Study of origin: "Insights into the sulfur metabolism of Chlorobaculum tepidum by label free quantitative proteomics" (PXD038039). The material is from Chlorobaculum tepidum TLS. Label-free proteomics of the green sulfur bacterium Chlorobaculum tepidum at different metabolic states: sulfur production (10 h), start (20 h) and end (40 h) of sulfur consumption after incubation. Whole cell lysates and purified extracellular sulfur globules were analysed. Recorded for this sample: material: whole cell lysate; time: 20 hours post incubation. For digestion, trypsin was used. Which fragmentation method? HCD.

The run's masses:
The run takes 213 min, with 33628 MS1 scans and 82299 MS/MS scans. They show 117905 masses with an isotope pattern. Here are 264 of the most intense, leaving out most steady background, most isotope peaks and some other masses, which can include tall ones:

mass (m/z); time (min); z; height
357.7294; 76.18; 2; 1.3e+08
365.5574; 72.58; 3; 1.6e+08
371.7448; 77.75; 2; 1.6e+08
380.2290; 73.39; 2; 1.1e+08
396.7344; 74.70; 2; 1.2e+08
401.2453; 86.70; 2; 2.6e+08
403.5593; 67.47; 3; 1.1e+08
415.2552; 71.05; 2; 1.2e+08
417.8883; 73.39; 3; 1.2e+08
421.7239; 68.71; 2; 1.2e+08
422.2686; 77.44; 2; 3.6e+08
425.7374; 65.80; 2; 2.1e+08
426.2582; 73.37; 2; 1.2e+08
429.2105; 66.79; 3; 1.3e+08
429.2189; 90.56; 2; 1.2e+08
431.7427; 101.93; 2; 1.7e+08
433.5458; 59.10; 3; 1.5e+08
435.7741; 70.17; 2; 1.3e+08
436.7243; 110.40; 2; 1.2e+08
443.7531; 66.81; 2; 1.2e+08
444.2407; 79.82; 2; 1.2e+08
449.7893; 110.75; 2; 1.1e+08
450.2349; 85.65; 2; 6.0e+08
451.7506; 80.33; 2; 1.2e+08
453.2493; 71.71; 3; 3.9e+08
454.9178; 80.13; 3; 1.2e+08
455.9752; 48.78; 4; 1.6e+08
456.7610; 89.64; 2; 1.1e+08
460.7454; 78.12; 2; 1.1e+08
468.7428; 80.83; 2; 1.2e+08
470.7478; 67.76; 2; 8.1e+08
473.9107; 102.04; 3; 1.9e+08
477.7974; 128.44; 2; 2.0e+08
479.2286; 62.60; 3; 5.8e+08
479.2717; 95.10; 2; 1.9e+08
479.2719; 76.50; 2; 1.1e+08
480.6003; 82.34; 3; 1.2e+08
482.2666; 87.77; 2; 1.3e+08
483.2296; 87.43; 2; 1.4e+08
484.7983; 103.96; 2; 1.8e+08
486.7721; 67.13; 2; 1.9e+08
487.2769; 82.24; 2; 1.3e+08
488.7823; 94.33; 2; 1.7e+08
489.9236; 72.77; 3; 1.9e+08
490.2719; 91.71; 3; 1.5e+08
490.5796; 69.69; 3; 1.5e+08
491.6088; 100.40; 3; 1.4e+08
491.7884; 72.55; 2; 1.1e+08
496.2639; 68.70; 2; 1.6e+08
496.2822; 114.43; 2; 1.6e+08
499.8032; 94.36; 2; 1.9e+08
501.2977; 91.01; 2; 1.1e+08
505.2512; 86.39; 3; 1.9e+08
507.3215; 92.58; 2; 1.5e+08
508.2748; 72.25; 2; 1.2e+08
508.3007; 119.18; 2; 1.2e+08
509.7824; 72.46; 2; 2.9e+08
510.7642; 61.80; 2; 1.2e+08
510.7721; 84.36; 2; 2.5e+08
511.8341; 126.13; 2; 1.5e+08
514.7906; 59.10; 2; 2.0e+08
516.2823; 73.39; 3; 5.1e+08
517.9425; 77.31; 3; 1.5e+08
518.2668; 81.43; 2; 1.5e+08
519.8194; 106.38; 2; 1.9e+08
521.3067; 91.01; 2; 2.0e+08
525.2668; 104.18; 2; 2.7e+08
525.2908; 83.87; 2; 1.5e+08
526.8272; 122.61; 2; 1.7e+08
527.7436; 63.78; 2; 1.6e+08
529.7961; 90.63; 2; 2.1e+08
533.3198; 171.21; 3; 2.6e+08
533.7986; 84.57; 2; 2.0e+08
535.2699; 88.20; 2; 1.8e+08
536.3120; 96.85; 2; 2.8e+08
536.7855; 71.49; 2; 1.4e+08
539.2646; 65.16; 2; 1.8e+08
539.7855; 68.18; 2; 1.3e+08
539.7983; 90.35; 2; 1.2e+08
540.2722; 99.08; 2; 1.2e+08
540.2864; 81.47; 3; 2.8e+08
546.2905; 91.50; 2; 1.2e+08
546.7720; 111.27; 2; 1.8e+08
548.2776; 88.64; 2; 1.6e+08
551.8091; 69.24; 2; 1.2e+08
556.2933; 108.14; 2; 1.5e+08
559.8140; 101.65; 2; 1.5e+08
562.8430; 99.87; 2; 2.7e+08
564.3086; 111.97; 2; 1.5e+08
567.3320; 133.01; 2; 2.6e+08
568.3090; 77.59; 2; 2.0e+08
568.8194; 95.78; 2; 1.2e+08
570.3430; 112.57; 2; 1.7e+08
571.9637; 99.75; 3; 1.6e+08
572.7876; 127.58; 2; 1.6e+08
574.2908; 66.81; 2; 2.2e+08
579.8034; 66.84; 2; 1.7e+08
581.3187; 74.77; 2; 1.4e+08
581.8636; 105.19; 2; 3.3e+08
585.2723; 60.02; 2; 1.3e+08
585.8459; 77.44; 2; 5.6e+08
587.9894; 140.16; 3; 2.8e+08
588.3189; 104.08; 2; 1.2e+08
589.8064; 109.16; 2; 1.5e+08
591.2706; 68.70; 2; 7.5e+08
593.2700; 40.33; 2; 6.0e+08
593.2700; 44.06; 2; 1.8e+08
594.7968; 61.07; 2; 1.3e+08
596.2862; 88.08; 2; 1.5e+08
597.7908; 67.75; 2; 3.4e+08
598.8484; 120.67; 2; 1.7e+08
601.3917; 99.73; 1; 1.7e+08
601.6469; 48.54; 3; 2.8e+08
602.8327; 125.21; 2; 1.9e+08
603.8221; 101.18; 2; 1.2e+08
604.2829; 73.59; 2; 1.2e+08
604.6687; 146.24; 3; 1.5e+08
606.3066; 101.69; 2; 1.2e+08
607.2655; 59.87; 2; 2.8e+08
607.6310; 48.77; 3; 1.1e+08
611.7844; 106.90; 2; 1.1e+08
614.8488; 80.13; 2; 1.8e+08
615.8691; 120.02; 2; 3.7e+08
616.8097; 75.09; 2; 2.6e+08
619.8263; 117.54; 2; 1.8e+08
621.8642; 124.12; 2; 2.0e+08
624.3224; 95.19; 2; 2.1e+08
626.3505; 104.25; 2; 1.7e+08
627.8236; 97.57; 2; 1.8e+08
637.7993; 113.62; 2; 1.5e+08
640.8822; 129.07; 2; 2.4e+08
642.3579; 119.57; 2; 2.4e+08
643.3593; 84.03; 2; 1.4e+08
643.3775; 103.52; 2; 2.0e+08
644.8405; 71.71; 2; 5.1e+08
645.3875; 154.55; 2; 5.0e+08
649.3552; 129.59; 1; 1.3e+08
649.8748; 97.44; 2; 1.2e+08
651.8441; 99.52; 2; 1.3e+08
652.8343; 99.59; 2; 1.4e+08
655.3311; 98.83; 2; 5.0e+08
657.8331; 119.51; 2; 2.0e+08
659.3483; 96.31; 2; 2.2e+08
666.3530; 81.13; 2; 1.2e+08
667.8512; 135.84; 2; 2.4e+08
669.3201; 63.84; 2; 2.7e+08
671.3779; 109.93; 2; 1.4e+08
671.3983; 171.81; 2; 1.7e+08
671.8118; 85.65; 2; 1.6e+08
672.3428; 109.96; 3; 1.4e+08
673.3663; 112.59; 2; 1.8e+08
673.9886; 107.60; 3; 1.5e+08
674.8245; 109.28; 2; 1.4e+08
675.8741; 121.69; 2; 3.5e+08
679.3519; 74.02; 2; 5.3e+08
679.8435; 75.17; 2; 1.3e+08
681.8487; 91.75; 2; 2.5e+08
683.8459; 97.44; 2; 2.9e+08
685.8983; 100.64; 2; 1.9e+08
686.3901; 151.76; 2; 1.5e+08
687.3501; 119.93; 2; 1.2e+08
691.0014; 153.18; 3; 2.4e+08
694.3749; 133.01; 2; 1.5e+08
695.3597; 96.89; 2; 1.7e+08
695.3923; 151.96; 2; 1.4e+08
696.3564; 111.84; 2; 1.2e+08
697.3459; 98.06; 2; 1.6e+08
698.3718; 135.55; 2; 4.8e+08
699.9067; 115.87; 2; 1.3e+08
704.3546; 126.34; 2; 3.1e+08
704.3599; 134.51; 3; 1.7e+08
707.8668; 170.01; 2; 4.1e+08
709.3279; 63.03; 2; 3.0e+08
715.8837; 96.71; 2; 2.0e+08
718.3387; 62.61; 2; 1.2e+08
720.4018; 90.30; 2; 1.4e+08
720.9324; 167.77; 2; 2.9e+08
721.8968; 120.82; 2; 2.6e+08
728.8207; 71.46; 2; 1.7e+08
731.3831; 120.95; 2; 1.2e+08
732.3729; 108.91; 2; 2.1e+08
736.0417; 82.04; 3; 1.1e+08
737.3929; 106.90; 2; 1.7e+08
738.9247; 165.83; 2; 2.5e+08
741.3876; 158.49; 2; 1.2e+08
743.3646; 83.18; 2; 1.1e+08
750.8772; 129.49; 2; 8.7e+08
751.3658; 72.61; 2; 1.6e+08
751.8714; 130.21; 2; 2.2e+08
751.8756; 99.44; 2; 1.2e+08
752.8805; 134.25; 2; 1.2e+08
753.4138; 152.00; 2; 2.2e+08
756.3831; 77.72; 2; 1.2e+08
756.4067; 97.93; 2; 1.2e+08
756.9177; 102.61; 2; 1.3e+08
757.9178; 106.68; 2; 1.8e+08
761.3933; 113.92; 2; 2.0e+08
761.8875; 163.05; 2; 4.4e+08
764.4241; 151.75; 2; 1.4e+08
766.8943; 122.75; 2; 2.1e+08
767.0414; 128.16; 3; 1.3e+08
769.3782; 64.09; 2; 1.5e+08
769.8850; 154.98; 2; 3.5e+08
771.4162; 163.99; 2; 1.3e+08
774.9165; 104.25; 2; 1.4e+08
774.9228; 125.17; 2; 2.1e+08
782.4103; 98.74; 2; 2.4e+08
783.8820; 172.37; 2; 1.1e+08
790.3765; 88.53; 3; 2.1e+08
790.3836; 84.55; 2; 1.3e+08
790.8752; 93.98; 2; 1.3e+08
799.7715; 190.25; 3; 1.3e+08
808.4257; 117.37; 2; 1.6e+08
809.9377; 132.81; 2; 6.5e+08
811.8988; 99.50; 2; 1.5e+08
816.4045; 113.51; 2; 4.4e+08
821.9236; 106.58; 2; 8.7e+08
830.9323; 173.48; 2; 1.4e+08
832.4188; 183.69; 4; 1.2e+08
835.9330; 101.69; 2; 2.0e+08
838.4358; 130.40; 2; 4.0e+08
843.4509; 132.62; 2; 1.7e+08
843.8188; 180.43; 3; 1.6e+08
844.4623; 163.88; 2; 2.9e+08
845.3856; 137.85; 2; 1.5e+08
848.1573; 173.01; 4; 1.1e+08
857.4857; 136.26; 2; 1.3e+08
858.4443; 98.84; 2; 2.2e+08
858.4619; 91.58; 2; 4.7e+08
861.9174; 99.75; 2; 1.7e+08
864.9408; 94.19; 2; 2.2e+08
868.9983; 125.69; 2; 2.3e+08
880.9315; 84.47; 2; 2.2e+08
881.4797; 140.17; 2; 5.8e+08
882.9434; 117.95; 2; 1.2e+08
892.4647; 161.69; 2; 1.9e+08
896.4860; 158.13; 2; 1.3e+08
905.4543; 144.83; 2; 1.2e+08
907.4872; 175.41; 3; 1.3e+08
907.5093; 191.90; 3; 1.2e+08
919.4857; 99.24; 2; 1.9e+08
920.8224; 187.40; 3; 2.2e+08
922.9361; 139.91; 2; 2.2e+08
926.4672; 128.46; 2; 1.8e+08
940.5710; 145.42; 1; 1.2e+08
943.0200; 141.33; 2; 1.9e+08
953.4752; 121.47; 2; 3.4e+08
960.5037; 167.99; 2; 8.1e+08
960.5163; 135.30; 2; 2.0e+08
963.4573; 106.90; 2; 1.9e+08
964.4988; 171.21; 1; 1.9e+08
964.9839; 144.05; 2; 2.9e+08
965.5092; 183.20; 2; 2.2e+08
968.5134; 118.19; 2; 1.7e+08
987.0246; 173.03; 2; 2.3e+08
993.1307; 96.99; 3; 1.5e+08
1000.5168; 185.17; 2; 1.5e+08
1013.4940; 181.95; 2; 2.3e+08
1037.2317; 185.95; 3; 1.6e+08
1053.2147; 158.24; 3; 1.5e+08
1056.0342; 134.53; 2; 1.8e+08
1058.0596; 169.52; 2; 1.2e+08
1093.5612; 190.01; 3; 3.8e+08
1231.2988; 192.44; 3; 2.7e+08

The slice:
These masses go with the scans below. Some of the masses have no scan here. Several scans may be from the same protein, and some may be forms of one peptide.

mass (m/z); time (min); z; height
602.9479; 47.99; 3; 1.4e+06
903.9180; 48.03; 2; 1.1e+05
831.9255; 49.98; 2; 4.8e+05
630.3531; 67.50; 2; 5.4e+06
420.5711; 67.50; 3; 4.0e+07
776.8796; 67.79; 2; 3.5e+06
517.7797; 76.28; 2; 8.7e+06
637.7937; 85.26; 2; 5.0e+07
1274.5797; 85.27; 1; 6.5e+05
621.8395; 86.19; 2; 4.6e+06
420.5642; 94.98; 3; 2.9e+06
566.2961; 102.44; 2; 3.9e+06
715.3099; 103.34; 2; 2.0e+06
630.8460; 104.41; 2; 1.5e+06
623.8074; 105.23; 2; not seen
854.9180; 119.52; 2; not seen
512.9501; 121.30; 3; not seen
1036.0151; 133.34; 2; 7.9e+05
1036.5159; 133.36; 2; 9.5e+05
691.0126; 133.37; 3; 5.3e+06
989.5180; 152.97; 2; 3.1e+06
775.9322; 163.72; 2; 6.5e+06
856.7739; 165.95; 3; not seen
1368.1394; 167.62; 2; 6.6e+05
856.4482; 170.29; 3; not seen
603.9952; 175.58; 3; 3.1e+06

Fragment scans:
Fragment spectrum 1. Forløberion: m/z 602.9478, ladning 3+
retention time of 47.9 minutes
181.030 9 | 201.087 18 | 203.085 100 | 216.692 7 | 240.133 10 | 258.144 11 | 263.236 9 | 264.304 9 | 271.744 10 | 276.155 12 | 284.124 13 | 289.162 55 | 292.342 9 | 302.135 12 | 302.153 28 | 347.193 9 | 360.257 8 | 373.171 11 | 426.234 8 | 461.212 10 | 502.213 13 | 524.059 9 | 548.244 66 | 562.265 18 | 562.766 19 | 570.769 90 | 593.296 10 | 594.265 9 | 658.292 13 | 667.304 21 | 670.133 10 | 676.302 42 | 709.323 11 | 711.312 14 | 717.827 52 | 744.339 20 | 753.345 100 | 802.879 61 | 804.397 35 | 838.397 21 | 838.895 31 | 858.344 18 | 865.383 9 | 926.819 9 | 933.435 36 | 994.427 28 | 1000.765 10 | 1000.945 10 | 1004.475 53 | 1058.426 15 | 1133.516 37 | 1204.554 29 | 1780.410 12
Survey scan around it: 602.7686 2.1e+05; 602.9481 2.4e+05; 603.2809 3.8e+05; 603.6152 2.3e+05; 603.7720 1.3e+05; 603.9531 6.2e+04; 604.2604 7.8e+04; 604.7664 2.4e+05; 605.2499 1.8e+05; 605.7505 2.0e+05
Rank 1: MAVATEAEAEKQSGDNR
Match confidence: near certain
From: CRISPR-associated protein, TM1801 family (CT1132, Q8KDC2)
Fragment ions:
  201.087 int EA
  203.085 b2
  240.133 int EK-H2O
  258.144 int EK
  284.124 int ATE-H2O
  289.162 y2
  302.135 int ATE
  302.153 b3
  373.171 int ATEA
  461.212 y4
  548.244 y5
  594.265 y11-NH3^2
  658.292 y6-H2O
  667.304 y12^2
  676.302 y6
  717.827 y13^2
  744.339 y14-H2O^2
  753.345 y14^2
  802.879 y15^2
  804.397 y7
  838.397 y16^2
  838.895 y16^2 iso1
  933.435 y8
  1004.475 y9
  1133.516 y10
  1204.554 y11
Likely interfering peptide: RFEDYM(ox)AEK (2+, m/z 602.77): y2 276.155, y3 347.193, b5 711.312, b6 858.344, b8 1058.426

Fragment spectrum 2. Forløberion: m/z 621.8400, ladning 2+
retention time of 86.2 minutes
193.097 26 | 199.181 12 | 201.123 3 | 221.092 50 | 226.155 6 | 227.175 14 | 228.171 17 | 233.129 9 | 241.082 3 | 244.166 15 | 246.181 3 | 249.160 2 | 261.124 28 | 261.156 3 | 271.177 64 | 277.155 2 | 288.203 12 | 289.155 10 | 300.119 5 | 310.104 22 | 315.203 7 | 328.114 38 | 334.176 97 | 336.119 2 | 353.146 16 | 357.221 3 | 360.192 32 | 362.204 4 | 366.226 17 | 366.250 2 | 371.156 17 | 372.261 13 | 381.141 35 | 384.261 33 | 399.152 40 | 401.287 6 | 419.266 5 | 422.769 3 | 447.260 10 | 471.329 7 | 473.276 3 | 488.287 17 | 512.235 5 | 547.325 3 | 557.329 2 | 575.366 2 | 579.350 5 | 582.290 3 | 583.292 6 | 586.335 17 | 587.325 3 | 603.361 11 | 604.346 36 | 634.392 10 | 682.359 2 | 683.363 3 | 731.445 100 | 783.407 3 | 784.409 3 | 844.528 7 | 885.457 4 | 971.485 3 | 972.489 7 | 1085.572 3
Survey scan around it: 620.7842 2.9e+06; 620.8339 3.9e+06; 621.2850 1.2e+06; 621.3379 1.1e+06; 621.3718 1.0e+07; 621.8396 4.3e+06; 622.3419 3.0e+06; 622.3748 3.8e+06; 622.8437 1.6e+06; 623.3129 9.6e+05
Rank 1: (pyro)-QESALPYVKPK
Match confidence: near certain
From: Photosystem P840 reaction center iron-sulfur protein (pscB, Q8KAY1)
Fragment ions:
  226.155 y2-H2O
  241.082 b2
  244.166 y2
  300.119 a3
  310.104 b3-H2O
  328.114 b3
  360.192 int PYV
  366.226 y6^2
  371.156 a4
  372.261 y3
  381.141 b4-H2O
  399.152 b4
  422.769 y7^2
  471.329 y4
  473.276 int LPYV
  488.287 int PYVK
  512.235 b5
  634.392 y5
  731.445 y6
  844.528 y7

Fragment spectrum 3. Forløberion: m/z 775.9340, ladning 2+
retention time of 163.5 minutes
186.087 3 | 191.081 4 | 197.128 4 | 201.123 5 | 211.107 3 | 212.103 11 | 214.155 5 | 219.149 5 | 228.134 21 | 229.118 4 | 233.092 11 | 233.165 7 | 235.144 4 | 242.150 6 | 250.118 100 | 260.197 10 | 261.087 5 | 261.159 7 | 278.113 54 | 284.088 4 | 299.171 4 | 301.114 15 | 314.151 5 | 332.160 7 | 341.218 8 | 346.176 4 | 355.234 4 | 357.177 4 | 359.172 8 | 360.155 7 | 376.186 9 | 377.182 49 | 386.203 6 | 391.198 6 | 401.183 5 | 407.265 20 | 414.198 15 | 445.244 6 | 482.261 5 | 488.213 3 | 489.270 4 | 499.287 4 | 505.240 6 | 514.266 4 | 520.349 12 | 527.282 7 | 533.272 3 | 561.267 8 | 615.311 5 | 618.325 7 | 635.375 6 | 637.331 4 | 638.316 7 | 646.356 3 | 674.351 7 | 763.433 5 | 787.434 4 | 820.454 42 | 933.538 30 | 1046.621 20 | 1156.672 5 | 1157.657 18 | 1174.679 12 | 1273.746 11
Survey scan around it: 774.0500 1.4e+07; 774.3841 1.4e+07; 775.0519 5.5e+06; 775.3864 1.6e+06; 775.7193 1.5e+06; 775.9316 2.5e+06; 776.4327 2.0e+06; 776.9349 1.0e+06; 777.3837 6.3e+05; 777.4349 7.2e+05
Rank 1: NYVQLLGQDIFIK
Match confidence: near certain
From: CRISPR-associated protein, TM1801 family (CT1132, Q8KDC2)
Fragment ions:
  186.087 int GQ
  201.123 int DI-CO
  214.155 int QL-CO
  228.134 int VQ
  229.118 int DI
  233.165 int IF-CO
  242.150 int QL
  250.118 a2
  260.197 y2
  261.087 b2-NH3
  261.159 int IF
  278.113 b2
  299.171 int LGQ
  301.114 int GQD
  341.218 int VQL
  355.234 int QLL
  357.177 int QDI
  359.172 b3-H2O
  360.155 b3-NH3
  376.186 int DIF
  377.182 b3
  391.198 int YVQ
  407.265 y3
  414.198 int LGQD
  488.213 b4-NH3
  489.270 int DIFI
  505.240 b4
  520.349 y4
  618.325 b5
  635.375 y5
  763.433 y6
  820.454 y7
  933.538 y8
  1046.621 y9
  1156.672 y10-H2O
  1157.657 y10-NH3
  1174.679 y10
  1273.746 y11

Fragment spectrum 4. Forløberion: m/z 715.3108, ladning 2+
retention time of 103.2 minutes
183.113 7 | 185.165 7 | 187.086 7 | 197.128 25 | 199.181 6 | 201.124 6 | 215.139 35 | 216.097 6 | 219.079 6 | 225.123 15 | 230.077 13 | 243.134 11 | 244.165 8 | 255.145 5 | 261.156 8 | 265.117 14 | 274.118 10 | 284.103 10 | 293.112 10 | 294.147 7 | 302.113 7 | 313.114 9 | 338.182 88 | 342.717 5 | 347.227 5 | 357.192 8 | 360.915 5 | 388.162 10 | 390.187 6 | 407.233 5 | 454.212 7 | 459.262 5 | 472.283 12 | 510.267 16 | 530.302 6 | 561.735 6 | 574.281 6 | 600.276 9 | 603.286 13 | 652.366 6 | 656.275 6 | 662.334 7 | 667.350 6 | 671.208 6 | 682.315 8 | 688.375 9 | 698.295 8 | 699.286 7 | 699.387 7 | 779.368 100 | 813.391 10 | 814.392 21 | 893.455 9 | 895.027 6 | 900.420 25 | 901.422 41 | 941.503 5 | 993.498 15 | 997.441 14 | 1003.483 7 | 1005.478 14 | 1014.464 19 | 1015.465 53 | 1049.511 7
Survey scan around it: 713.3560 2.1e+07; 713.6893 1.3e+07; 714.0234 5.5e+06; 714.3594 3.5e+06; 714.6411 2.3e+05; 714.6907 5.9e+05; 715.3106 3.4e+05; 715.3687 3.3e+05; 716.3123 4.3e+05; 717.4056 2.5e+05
Rank 1: GGDWNSVNFDYR
Match confidence: near certain
From: Acylneuraminate cytidylyltransferase (neuA, Q8KDA1)
Fragment ions:
  230.077 b3
  338.182 y2
  388.162 int WNS
  600.276 y4
  698.295 b7-H2O
  813.391 y6
  900.420 y7
  997.441 y8-NH3
  1014.464 y8

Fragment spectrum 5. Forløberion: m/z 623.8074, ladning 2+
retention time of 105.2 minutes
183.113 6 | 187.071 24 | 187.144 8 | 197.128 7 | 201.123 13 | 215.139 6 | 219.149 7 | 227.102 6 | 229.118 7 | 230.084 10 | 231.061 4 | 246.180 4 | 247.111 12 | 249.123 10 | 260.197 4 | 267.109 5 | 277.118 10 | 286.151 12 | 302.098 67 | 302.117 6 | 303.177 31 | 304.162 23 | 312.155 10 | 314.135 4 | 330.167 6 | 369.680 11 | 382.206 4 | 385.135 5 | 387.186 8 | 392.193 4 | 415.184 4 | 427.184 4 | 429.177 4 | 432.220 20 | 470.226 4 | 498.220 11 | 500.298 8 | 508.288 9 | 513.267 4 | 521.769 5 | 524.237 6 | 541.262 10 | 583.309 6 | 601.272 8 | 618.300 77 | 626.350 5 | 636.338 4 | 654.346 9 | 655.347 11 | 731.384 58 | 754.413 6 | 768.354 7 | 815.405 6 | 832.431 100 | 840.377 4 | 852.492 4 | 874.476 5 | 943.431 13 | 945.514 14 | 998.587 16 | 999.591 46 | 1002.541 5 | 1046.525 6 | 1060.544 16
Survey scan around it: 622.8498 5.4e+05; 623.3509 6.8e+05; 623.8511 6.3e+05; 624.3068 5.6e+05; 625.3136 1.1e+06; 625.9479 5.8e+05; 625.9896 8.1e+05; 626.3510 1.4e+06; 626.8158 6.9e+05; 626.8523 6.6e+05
Rank 1: ADDLTIWEQR
Match confidence: near certain
From: Acylneuraminate cytidylyltransferase (neuA, Q8KDA1)
Fragment ions:
  187.071 b2
  187.144 int LT-CO
  197.128 int LT-H2O
  201.123 int DL-CO
  215.139 int LT
  229.118 int DL
  231.061 int DD
  286.151 y2-NH3
  302.098 b3
  303.177 y2
  312.155 int DLT-H2O
  330.167 int DLT
  387.186 a4
  415.184 b4
  432.220 y3
  498.220 b5-H2O
  521.769 y8-H2O^2
  601.272 y4-NH3
  618.300 y4
  731.384 y5
  832.431 y6
  945.514 y7
  1060.544 y8

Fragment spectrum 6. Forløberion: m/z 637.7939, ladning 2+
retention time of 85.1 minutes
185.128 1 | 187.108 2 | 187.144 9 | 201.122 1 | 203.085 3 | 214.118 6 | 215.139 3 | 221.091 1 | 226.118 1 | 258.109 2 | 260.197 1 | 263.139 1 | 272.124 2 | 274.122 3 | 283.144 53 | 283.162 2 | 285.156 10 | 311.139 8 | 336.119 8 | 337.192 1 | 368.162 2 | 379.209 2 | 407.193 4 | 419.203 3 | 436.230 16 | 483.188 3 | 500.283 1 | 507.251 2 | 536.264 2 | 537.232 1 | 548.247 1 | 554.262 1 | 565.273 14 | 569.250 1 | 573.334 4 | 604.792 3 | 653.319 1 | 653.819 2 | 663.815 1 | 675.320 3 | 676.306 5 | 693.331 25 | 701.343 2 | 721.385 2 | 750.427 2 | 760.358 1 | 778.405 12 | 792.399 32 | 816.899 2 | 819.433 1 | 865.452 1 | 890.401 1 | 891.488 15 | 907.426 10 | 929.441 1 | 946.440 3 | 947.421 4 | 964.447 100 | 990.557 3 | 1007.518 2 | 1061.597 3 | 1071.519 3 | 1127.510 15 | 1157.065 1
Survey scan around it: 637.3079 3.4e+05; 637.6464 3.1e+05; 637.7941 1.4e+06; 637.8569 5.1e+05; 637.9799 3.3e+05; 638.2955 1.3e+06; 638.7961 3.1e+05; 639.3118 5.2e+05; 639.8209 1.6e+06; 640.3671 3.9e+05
Rank 1: FYGDVQEGGFR
Match confidence: near certain
From: Photosystem P840 reaction center iron-sulfur protein (pscB, Q8KAY1)
Fragment ions:
  221.091 int YG
  258.109 int QE
  272.124 int GDV
  311.139 b2
  336.119 int YGD
  368.162 b3
  379.209 y3
  419.203 y4-NH3
  436.230 y4
  483.188 b4
  548.247 y5-NH3
  565.273 y5
  675.320 y6-H2O
  676.306 y6-NH3
  693.331 y6
  792.399 y7
  890.401 y8-NH3
  907.426 y8
  946.440 y9-H2O
  947.421 y9-NH3
  964.447 y9
  1127.510 y10
Likely interfering peptide: VNAVLGSSITASR (2+, m/z 637.86): b2 214.118, b3 285.156, y7 721.385, y8 778.405, y9 891.488, y10 990.557, y11 1061.597

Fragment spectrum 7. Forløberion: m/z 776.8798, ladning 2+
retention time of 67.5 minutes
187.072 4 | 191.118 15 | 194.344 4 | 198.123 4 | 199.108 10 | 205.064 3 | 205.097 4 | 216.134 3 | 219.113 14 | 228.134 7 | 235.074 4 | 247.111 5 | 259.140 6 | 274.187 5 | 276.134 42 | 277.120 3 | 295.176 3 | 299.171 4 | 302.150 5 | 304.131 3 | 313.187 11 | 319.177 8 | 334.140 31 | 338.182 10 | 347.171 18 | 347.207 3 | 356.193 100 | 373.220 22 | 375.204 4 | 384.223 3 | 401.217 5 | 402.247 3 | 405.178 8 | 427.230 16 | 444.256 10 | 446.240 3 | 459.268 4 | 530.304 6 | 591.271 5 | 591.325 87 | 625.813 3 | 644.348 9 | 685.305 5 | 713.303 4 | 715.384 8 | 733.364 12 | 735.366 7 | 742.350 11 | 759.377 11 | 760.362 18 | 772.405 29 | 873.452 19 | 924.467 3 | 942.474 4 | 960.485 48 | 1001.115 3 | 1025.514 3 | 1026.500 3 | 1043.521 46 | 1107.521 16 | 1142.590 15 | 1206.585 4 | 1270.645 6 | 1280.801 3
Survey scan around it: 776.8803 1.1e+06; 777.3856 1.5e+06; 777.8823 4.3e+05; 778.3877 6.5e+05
Rank 1: AFGAVM(ox)STGANAGQVR
Match confidence: near certain
From: CRISPR-associated protein, TM1801 family (CT1132, Q8KDC2)
Fragment ions:
  191.118 a2
  219.113 b2
  228.134 int GAV
  274.187 y2
  276.134 b3
  319.177 a4
  347.171 b4
  356.193 int AGQV
  375.204 int FGAV
  402.247 y3
  405.178 int AVM(ox)S
  446.240 b5
  459.268 y4
  530.304 y5
  644.348 y6
  715.384 y7
  772.405 y8
  873.452 y9
  942.474 y10-H2O
  960.485 y10
  1043.521 y11-CH4SO
  1107.521 y11
  1142.590 y12-CH4SO
  1206.585 y12
  1270.645 y14-CH4SO

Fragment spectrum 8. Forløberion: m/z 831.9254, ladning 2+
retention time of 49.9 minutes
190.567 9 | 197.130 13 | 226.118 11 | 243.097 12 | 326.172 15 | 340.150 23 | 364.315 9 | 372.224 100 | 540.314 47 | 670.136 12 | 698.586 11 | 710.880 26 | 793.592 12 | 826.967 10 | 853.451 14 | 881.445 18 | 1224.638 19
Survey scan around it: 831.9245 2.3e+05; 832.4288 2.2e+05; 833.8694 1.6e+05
Rank 1: (ac)-AEPVENKNQAPAPGAK
Match confidence: very likely
From: Photosystem P840 reaction center iron-sulfur protein (pscB, Q8KAY1)
Fragment ions:
  197.130 int PV
  226.118 int APG
  243.097 b2
  326.172 int EPV
  340.150 b3
  372.224 y4
  540.314 y6
  710.880 y14^2
  853.451 y9
  1224.638 y12

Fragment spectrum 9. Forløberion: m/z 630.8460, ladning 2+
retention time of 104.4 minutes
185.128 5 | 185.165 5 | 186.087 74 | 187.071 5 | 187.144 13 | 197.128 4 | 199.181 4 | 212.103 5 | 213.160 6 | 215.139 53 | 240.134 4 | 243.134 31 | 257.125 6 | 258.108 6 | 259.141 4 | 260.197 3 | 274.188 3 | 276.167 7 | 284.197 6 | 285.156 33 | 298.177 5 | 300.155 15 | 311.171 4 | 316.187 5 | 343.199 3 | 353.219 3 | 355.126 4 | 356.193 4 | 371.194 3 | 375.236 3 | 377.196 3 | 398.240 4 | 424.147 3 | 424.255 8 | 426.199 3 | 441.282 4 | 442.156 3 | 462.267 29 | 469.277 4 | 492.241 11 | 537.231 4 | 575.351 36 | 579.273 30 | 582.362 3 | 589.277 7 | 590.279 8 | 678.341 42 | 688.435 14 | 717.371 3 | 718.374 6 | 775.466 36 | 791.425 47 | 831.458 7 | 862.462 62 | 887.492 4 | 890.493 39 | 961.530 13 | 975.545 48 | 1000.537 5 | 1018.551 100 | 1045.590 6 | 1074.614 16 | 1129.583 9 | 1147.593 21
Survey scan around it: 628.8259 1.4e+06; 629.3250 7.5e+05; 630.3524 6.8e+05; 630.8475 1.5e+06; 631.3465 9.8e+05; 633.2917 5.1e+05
Rank 1: LEGADSLISVTR
Match confidence: near certain
From: Acylneuraminate cytidylyltransferase (neuA, Q8KDA1)
Fragment ions:
  187.071 int EG
  215.139 a2
  243.134 b2
  258.108 int EGA
  259.141 y2-NH3
  276.167 y2
  300.155 b3
  343.199 a4
  371.194 b4
  375.236 y3
  462.267 y4
  575.351 y5
  688.435 y6
  775.466 y7
  890.493 y8
  961.530 y9
  1000.537 y10-H2O
  1018.551 y10
  1129.583 y11-H2O
  1147.593 y11

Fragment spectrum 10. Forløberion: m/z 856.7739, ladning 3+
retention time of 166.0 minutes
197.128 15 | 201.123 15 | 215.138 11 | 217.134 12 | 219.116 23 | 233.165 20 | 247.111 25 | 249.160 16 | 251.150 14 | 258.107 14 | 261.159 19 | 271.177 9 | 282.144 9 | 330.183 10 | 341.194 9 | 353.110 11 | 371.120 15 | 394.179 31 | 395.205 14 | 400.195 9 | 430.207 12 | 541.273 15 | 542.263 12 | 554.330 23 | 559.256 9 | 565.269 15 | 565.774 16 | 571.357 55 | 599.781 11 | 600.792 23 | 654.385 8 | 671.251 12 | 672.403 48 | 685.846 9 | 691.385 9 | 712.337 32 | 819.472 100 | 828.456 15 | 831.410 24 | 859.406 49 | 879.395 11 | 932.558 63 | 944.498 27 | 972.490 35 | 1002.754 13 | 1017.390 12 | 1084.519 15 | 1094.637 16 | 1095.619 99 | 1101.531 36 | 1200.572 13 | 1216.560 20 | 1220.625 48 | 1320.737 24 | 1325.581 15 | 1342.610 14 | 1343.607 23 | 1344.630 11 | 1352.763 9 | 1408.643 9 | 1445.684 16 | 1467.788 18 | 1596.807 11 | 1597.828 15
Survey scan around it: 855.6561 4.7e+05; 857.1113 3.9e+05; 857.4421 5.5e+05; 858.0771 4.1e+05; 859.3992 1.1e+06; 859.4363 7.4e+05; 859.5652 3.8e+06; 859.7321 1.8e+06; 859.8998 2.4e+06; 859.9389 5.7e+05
Rank 1: QDRPSQFIEN(deam)GSIYLFTPSVLR
Match confidence: near certain
From: Acylneuraminate cytidylyltransferase (neuA, Q8KDA1)
Fragment ions:
  201.123 int SI
  233.165 int FI-CO
  261.159 int FI
  271.177 y2-NH3
  341.194 int RPS
  400.195 b3
  430.207 b7^2
  542.263 b9-H2O^2
  554.330 y5-NH3
  571.357 y5
  599.781 b10-H2O^2
  672.403 y6
  712.337 b6
  819.472 y7
  831.410 a7
  859.406 b7
  932.558 y8
  944.498 a8
  972.490 b8
  1095.619 y9
  1101.531 b9
  1216.560 b10
  1220.625 y21^2
  1342.610 b12-H2O
  1352.763 y12
  1467.788 y13

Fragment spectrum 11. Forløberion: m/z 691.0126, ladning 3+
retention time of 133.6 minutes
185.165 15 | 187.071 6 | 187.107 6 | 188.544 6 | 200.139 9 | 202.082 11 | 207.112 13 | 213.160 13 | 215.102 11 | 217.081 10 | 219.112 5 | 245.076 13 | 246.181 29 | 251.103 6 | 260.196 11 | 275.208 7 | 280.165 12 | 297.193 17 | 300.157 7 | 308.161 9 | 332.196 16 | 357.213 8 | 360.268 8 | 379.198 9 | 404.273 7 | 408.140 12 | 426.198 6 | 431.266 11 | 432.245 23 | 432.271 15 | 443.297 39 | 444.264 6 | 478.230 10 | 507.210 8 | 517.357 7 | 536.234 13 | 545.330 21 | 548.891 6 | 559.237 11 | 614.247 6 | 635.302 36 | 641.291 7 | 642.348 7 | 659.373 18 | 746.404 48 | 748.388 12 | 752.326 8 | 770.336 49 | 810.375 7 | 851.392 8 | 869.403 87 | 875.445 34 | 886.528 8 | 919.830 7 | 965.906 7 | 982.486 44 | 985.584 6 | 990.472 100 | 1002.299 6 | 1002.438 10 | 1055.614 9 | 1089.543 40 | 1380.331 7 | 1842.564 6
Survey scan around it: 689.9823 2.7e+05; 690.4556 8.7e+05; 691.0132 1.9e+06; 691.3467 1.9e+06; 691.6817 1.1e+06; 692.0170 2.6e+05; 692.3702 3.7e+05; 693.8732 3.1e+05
Rank 1: SFKDYEVLVDESNLGEVK
Match confidence: near certain
From: CRISPR-associated protein, TM1801 family (CT1132, Q8KDC2)
Fragment ions:
  185.165 int VL-CO
  187.071 int GE
  187.107 int VD-CO
  202.082 int SN
  207.112 a2
  213.160 int VL
  215.102 int VD
  217.081 int ES
  245.076 int DE
  246.181 y2
  300.157 int LGE
  357.213 y3-H2O
  408.140 int DYE
  426.198 b7-H2O^2
  432.245 y4
  478.230 b4
  507.210 int DYEV
  536.234 int KDYE
  545.330 y5
  641.291 b5
  642.348 y6-NH3
  659.373 y6
  746.404 y7
  752.326 b6-H2O
  770.336 b6
  851.392 b7-H2O
  869.403 b7
  875.445 y8
  982.486 b8
  990.472 y9
  1089.543 y10

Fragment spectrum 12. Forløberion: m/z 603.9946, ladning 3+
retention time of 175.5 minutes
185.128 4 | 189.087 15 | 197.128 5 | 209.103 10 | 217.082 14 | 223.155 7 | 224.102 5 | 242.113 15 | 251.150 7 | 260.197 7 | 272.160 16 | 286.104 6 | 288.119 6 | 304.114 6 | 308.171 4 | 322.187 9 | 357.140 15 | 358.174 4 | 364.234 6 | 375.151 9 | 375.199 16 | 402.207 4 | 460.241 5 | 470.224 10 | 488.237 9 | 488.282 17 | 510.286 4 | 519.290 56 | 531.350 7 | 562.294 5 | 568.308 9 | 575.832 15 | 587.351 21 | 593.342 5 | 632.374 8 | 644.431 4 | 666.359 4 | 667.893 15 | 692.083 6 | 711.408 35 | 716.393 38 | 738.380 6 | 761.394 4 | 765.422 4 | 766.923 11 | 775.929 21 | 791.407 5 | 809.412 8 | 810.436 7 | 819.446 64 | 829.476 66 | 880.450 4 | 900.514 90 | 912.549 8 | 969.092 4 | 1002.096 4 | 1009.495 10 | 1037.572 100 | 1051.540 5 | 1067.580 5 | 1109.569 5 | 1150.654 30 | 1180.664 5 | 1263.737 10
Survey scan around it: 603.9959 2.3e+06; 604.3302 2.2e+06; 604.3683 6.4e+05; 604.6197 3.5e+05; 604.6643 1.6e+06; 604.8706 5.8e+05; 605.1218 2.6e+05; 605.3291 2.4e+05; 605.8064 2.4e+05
Rank 1: ATSESALLHALEVIAER
Match confidence: near certain
From: Acylneuraminate cytidylyltransferase (neuA, Q8KDA1)
Fragment ions:
  185.128 int AL
  189.087 int TS
  209.103 int HA
  217.082 int SE
  223.155 int LH-CO
  242.113 b3-H2O
  251.150 int LH
  272.160 int SAL
  286.104 int SES-H2O
  288.119 int ESA
  304.114 int SES
  322.187 int LHA
  358.174 y3-NH3
  364.234 int LLH
  375.151 int SESA
  375.199 y3
  488.282 y4
  510.286 y9-H2O^2
  519.290 y9^2
  575.832 y10^2
  587.351 y5
  632.374 y11^2
  667.893 y12^2
  711.408 y13^2
  716.393 y6
  766.923 y14-H2O^2
  775.929 y14^2
  810.436 y15-H2O^2
  819.446 y15^2
  829.476 y7
  900.514 y8
  1037.572 y9
  1150.654 y10
  1263.737 y11

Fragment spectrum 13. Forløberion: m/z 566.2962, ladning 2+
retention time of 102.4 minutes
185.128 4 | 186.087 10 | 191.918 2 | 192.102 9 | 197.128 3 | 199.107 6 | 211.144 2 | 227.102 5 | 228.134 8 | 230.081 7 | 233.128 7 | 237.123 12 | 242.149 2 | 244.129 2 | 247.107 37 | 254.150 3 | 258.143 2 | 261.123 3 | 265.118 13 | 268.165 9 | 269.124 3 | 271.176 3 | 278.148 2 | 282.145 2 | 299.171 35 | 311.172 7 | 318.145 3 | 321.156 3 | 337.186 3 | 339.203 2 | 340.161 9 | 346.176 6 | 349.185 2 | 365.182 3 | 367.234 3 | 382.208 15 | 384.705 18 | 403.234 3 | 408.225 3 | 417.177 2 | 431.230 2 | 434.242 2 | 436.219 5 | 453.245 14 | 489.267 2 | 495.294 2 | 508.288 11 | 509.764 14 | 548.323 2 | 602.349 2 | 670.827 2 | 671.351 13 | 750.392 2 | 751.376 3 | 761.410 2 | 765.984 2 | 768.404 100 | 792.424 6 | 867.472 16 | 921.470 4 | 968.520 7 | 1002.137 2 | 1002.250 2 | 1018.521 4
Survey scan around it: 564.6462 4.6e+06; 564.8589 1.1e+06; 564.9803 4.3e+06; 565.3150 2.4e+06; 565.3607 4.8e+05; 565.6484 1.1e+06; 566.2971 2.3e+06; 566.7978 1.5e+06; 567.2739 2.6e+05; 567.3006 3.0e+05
Rank 1: YTVPYGLYR
Match confidence: near certain
From: CRISPR-associated protein, TM1801 family (CT1132, Q8KDC2)
Fragment ions:
  197.128 int VP
  233.128 int PY-CO
  237.123 a2
  247.107 b2-H2O
  261.123 int PY
  265.118 b2
  318.145 int PYG
  321.156 y2-NH3
  346.176 b3-H2O
  384.705 y6^2
  431.230 int PYGL
  434.242 y7^2
  508.288 y4
  671.351 y5
  751.376 y6-NH3
  768.404 y6
  867.472 y7
  968.520 y8

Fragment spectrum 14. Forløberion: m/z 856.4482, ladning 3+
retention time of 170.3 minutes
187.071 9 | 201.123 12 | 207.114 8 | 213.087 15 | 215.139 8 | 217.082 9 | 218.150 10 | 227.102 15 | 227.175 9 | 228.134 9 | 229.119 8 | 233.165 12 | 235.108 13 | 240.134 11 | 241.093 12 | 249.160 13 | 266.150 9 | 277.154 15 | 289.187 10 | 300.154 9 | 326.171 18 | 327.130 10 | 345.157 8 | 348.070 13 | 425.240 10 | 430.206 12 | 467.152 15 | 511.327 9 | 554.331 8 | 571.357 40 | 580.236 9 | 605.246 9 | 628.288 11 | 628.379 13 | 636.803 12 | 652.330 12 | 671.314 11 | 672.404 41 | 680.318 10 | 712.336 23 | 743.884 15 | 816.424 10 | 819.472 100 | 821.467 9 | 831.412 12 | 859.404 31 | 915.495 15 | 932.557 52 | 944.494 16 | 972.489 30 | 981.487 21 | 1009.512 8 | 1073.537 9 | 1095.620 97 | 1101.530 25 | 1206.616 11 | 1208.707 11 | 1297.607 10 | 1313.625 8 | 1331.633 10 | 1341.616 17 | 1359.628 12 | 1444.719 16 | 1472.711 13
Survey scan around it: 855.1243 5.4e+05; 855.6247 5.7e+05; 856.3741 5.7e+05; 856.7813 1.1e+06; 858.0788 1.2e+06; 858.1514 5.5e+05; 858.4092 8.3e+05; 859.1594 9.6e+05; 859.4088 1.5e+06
Compared with scan 10, this peptide measures about 0.98 Da lighter. Recurring here: that scan's b7^2, b8, b9, y5, y6, y7, y8 and y9.
Rank 1: QDRPSQFIENGSIYLFTPSVLR
Match confidence: near certain
From: Acylneuraminate cytidylyltransferase (neuA, Q8KDA1)
Fragment ions:
  201.123 int SI
  249.160 int IY-CO
  277.154 int IY
  430.206 b7^2
  554.331 y5-NH3
  571.357 y5
  628.288 b11-NH3^2
  636.803 b11^2
  671.314 b12-H2O^2
  672.404 y6
  680.318 b12^2
  712.336 b6
  819.472 y7
  831.412 a7
  859.404 b7
  932.557 y8
  944.494 a8
  972.489 b8
  1073.537 a9
  1095.620 y9
  1101.530 b9
  1208.707 y10
  1331.633 a12
  1341.616 b12-H2O
  1359.628 b12
  1444.719 a13
  1472.711 b13

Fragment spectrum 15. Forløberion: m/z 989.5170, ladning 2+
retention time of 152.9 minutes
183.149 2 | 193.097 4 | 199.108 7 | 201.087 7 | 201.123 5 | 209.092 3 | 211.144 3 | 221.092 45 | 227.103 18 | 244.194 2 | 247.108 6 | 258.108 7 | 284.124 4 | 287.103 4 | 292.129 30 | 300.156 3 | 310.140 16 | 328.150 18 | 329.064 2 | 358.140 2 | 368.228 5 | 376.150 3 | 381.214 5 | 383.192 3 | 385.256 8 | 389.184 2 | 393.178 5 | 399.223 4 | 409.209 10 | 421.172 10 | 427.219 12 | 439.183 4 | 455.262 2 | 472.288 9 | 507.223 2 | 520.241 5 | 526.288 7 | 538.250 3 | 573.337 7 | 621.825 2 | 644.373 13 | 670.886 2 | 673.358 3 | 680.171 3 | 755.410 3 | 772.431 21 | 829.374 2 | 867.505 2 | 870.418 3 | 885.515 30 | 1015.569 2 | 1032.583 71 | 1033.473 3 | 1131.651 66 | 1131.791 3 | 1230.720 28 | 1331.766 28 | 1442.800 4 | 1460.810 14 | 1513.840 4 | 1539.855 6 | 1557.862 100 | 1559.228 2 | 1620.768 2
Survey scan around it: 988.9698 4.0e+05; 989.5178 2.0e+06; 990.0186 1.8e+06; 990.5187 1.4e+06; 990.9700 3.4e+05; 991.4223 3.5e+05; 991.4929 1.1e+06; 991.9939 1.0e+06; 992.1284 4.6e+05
Rank 1: YGAEPETVVFLQATSPLR
Match confidence: near certain
From: Acylneuraminate cytidylyltransferase (neuA, Q8KDA1)
Fragment ions:
  183.149 int PL-CO
  193.097 a2
  199.108 int EP-CO
  201.087 int AE
  201.123 int TV
  209.092 int EP-H2O
  211.144 int PL
  221.092 b2
  227.103 int EP
  258.108 int GAE
  292.129 b3
  310.140 int PET-H2O
  328.150 int PET
  368.228 y3-NH3
  385.256 y3
  393.178 a4
  399.223 int TSPL
  421.172 b4
  427.219 int PETV
  455.262 y4-NH3
  472.288 y4
  526.288 int PETVV
  573.337 y5
  644.373 y6
  673.358 int PETVVF
  755.410 y7-NH3
  772.431 y7
  829.374 b8-H2O
  867.505 y8-H2O
  885.515 y8
  1032.583 y9
  1131.651 y10
  1230.720 y11
  1331.766 y12
  1442.800 y13-H2O
  1460.810 y13
  1539.855 y14-H2O
  1557.862 y14

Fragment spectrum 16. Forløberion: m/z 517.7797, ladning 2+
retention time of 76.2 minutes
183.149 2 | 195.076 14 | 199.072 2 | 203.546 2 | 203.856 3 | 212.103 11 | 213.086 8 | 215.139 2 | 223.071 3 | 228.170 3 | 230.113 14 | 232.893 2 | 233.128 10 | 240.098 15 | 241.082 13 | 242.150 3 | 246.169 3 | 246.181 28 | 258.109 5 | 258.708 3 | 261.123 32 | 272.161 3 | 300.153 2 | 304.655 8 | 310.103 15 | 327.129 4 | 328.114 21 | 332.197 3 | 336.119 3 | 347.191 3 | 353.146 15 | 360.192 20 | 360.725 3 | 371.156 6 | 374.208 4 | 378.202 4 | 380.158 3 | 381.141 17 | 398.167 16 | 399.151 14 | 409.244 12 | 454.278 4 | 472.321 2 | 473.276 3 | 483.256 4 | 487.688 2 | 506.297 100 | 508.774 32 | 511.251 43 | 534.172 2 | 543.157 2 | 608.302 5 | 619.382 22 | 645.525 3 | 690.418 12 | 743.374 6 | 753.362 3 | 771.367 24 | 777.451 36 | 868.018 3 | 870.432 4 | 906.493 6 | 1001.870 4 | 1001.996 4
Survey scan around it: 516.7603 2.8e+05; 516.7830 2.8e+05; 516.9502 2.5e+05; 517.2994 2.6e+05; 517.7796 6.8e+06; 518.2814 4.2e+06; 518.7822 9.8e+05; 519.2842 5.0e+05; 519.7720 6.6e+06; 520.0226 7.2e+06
Rank 1: QESALPYVK
Match confidence: near certain
From: Photosystem P840 reaction center iron-sulfur protein (pscB, Q8KAY1)
Fragment ions:
  228.170 y2-H2O
  230.113 a2
  233.128 int PY-CO
  240.098 b2-H2O
  241.082 b2-NH3
  246.181 y2
  258.109 b2
  261.123 int PY
  272.161 int SAL
  327.129 b3-H2O
  328.114 b3-NH3
  360.192 int PYV
  374.208 int LPY
  398.167 b4-H2O
  399.151 b4-NH3
  409.244 y3
  473.276 int LPYV
  506.297 y4
  508.774 p-H2O^2
  511.251 b5-H2O
  608.302 b6-H2O
  619.382 y5
  690.418 y6
  771.367 b7-H2O
  777.451 y7
  870.432 b8-H2O
  906.493 y8

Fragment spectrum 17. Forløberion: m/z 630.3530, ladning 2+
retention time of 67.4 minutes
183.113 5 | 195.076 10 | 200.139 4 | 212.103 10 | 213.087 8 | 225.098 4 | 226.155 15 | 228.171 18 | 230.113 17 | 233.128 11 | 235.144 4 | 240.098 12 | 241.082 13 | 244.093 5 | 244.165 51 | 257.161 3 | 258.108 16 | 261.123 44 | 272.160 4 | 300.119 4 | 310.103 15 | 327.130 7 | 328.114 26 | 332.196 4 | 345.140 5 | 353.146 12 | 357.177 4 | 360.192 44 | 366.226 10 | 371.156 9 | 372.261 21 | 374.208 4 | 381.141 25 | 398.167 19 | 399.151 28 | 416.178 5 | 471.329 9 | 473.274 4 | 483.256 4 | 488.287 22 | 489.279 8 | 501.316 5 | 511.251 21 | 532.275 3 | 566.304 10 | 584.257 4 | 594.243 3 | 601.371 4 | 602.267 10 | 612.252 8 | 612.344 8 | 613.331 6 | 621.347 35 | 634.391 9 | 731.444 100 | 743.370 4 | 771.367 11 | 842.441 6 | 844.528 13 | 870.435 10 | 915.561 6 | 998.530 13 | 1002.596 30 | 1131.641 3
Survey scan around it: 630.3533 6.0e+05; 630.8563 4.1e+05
Against scan 2, this peptide measures about 17.03 Da heavier. The peaks in common include that scan's y2, y3, y4, y5, y6, y6^2 and y7. Moved by the same mass: scan 2's b2 to 258.108, b3 to 345.140, b4 to 416.178.
Rank 1: QESALPYVKPK
Match confidence: near certain
From: Photosystem P840 reaction center iron-sulfur protein (pscB, Q8KAY1)
Fragment ions:
  226.155 y2-H2O
  228.171 int VK
  230.113 a2
  233.128 int PY-CO
  240.098 b2-H2O
  241.082 b2-NH3
  244.165 y2
  258.108 b2
  261.123 int PY
  272.160 int SAL
  327.130 b3-H2O
  328.114 b3-NH3
  345.140 b3
  360.192 int PYV
  366.226 y6^2
  372.261 y3
  374.208 int LPY
  398.167 b4-H2O
  399.151 b4-NH3
  416.178 b4
  471.329 y4
  473.274 int LPYV
  488.287 int PYVK
  511.251 b5-H2O
  621.347 p-H2O^2
  634.391 y5
  731.444 y6
  771.367 b7-H2O
  844.528 y7
  870.435 b8-H2O
  915.561 y8
  998.530 b9-H2O
  1002.596 y9
  1131.641 y10

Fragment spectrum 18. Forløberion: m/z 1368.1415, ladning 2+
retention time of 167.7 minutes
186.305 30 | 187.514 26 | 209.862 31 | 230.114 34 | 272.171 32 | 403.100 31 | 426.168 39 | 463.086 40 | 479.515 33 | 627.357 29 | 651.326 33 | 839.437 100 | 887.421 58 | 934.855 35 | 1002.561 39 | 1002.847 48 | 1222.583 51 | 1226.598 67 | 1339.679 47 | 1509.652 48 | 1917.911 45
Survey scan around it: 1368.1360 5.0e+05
Rank 1: YDFVVLFDVQDGNPNGDPDAGNLPR as its M+1 isotope
Match confidence: toss-up
Competing matches: YDFVVLFDVQDGN(deam)PNGDPDAGNLPR - long shot
From: CRISPR-associated protein, TM1801 family (CT1132, Q8KDC2)
Fragment ions (best match):
  272.171 y2
  426.168 b3
  627.357 y6
  839.437 y8
  1222.583 y12
  1226.598 b10

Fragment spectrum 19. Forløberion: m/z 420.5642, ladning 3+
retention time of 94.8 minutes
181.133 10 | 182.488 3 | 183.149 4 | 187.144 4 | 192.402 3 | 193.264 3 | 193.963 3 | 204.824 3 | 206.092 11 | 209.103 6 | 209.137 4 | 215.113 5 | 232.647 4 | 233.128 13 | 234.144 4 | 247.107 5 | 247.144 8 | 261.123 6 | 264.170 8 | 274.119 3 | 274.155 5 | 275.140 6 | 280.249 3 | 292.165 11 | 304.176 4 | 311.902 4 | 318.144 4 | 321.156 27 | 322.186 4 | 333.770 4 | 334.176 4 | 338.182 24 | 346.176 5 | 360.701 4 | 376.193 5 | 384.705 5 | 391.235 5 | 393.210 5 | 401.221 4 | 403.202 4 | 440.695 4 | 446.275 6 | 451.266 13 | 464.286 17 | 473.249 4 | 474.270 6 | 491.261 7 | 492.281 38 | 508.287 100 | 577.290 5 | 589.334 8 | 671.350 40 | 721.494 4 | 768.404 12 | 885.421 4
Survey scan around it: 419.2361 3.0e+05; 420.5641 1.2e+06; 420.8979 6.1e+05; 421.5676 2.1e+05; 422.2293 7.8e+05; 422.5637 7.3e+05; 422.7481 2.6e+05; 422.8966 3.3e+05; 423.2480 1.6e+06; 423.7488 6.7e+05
Against scan 13, this peptide measures about 128.09 Da heavier. The peaks in common include scan 13's y4, y5, y6 and y6^2. Shifted by that mass: scan 13's b2 to 393.210 (b3 here).
Rank 1: KYTVPYGLYR
Match confidence: near certain
From: CRISPR-associated protein, TM1801 family (CT1132, Q8KDC2)
Fragment ions:
  233.128 int PY-CO
  261.123 int PY
  264.170 a2
  274.155 b2-H2O
  275.140 b2-NH3
  292.165 b2
  318.144 int PYG
  321.156 y2-NH3
  334.176 int YGL
  338.182 y2
  384.705 y6^2
  393.210 b3
  451.266 y3
  464.286 a4
  474.270 b4-H2O
  491.261 y4-NH3
  492.281 b4
  508.287 y4
  589.334 b5
  671.350 y5
  768.404 y6

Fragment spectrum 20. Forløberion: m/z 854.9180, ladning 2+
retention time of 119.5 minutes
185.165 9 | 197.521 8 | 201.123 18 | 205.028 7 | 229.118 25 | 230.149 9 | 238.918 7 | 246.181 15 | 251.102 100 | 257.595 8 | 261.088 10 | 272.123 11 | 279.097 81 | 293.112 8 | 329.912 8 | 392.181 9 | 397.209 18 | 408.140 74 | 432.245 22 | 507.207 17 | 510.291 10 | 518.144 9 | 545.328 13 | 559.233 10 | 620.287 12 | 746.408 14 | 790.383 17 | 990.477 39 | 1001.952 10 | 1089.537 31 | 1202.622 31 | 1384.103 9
Compared with scan 11, the neutral mass is about 362.19 Da lighter. The peaks in common include that scan's y2, y4, y5, y7, y9 and y10. Shifted by that mass: scan 11's b5 to 279.097 (b2 here), b6 to 408.140 (b3 here), b7 to 507.207 (b4 here), b8 to 620.287 (b5 here).
Rank 1: DYEVLVDESNLGEVK
Match confidence: near certain
From: CRISPR-associated protein, TM1801 family (CT1132, Q8KDC2)
Fragment ions:
  201.123 int EV-CO
  229.118 int EV
  246.181 y2
  251.102 a2
  261.088 b2-H2O
  279.097 b2
  293.112 int YE
  392.181 int YEV
  408.140 b3
  432.245 y4
  507.207 b4
  545.328 y5
  620.287 b5
  746.408 y7
  990.477 y9
  1089.537 y10
  1202.622 y11

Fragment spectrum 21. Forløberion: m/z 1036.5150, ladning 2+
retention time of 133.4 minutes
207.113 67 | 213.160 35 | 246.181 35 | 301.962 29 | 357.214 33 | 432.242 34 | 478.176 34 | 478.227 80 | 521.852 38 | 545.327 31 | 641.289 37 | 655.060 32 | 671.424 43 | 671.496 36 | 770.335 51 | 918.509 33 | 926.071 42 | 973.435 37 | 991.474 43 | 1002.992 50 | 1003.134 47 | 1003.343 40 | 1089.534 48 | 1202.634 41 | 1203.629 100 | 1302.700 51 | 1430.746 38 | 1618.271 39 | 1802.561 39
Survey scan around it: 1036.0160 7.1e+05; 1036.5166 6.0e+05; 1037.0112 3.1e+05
Rank 1: SFKDYEVLVDESNLGEVK as its M+1 isotope
Match confidence: very likely
From: CRISPR-associated protein, TM1801 family (CT1132, Q8KDC2)
Fragment ions:
  207.113 a2
  213.160 int VL
  246.181 y2
  357.214 y3-H2O
  432.242 y4
  478.227 b4
  545.327 y5
  641.289 b5
  770.335 b6
  973.435 y9-NH3
  1089.534 y10
  1202.634 y11
  1203.629 y11 iso1
  1430.746 y13

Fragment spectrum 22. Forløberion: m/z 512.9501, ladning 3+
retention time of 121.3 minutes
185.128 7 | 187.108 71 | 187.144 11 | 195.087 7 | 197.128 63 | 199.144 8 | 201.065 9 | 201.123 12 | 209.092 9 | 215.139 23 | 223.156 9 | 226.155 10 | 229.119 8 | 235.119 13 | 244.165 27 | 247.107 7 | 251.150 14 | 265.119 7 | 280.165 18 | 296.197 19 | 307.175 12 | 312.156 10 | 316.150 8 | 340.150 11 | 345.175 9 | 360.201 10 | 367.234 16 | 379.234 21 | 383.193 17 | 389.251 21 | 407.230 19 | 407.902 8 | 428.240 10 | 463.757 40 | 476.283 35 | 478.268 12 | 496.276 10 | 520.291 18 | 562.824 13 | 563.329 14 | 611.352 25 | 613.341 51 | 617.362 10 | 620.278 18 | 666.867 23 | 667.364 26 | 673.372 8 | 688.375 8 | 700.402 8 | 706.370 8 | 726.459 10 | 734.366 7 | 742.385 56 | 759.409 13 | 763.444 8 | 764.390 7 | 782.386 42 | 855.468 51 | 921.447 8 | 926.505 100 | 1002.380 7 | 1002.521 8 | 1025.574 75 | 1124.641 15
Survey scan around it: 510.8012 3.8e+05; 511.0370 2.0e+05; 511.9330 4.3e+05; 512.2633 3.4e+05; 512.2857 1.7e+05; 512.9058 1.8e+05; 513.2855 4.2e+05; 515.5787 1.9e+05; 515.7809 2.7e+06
Rank 1: SVEPVVALEHSITR
Match confidence: near certain
From: CRISPR-associated protein, TM1801 family (CT1132, Q8KDC2)
Fragment ions:
  185.128 int AL
  187.108 b2
  187.144 int IT-CO
  197.128 int PV
  199.144 int VV
  201.123 int SI
  215.139 int IT
  229.119 int VE
  296.197 int PVV
  307.175 y5^2
  316.150 b3
  367.234 int PVVA
  389.251 y3
  407.902 y11^3
  428.240 y7^2
  463.757 y8^2
  476.283 y4
  562.824 y10^2
  563.329 y10^2 iso1
  611.352 y11^2
  613.341 y5
  666.867 y12-H2O^2
  667.364 y12-NH3^2
  742.385 y6
  855.468 y7
  926.505 y8
  1025.574 y9
  1124.641 y10

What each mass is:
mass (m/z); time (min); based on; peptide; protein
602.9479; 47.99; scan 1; MAVATEAEAEKQSGDNR; CRISPR-associated protein, TM1801 family (Q8KDC2)
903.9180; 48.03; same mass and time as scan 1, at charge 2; MAVATEAEAEKQSGDNR; CRISPR-associated protein, TM1801 family (Q8KDC2)
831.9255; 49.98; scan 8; (ac)-AEPVENKNQAPAPGAK; pscB
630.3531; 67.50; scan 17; QESALPYVKPK; pscB
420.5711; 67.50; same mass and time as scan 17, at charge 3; QESALPYVKPK; pscB
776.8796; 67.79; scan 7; AFGAVM(ox)STGANAGQVR; CRISPR-associated protein, TM1801 family (Q8KDC2)
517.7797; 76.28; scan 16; QESALPYVK; pscB
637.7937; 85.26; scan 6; FYGDVQEGGFR; pscB
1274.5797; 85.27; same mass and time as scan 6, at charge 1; FYGDVQEGGFR; pscB
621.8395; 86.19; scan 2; (pyro)-QESALPYVKPK; pscB
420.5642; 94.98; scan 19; KYTVPYGLYR; CRISPR-associated protein, TM1801 family (Q8KDC2)
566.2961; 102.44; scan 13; YTVPYGLYR; CRISPR-associated protein, TM1801 family (Q8KDC2)
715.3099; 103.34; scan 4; GGDWNSVNFDYR; neuA
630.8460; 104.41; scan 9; LEGADSLISVTR; neuA
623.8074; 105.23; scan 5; ADDLTIWEQR; neuA
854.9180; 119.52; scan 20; DYEVLVDESNLGEVK; CRISPR-associated protein, TM1801 family (Q8KDC2)
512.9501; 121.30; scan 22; SVEPVVALEHSITR; CRISPR-associated protein, TM1801 family (Q8KDC2)
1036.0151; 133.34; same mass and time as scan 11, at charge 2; SFKDYEVLVDESNLGEVK; CRISPR-associated protein, TM1801 family (Q8KDC2)
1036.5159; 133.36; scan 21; SFKDYEVLVDESNLGEVK as its M+1 isotope; CRISPR-associated protein, TM1801 family (Q8KDC2)
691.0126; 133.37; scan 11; SFKDYEVLVDESNLGEVK; CRISPR-associated protein, TM1801 family (Q8KDC2)
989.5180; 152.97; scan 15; YGAEPETVVFLQATSPLR; neuA
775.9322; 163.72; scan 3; NYVQLLGQDIFIK; CRISPR-associated protein, TM1801 family (Q8KDC2)
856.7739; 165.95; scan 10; QDRPSQFIEN(deam)GSIYLFTPSVLR; neuA
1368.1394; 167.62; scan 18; YDFVVLFDVQDGNPNGDPDAGNLPR as its M+1 isotope (uncertain); CRISPR-associated protein, TM1801 family (Q8KDC2)
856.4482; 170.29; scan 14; QDRPSQFIENGSIYLFTPSVLR; neuA
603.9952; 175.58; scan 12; ATSESALLHALEVIAER; neuA

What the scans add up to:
- Scans 1, 3, 7, 11, 13, 18, 19, 20, 21 and 22: 9 peptides of CRISPR-associated protein, TM1801 family (CT1132, Q8KDC2). These scans cover residues 8-32, 53-65, 125-140, 150-180, 185-194 and 276-293 of its 299 residues.
- Scans 2, 6, 8, 16 and 17: 4 peptides of Photosystem P840 reaction center iron-sulfur protein (pscB, Q8KAY1). These scans cover residues 2-17, 77-87 and 161-171 of its 231 residues.
- Scans 4, 5, 9, 10, 12, 14 and 15: 6 peptides of Acylneuraminate cytidylyltransferase (neuA, Q8KDA1). These scans cover residues 78-112, 126-159 and 165-186 of its 234 residues.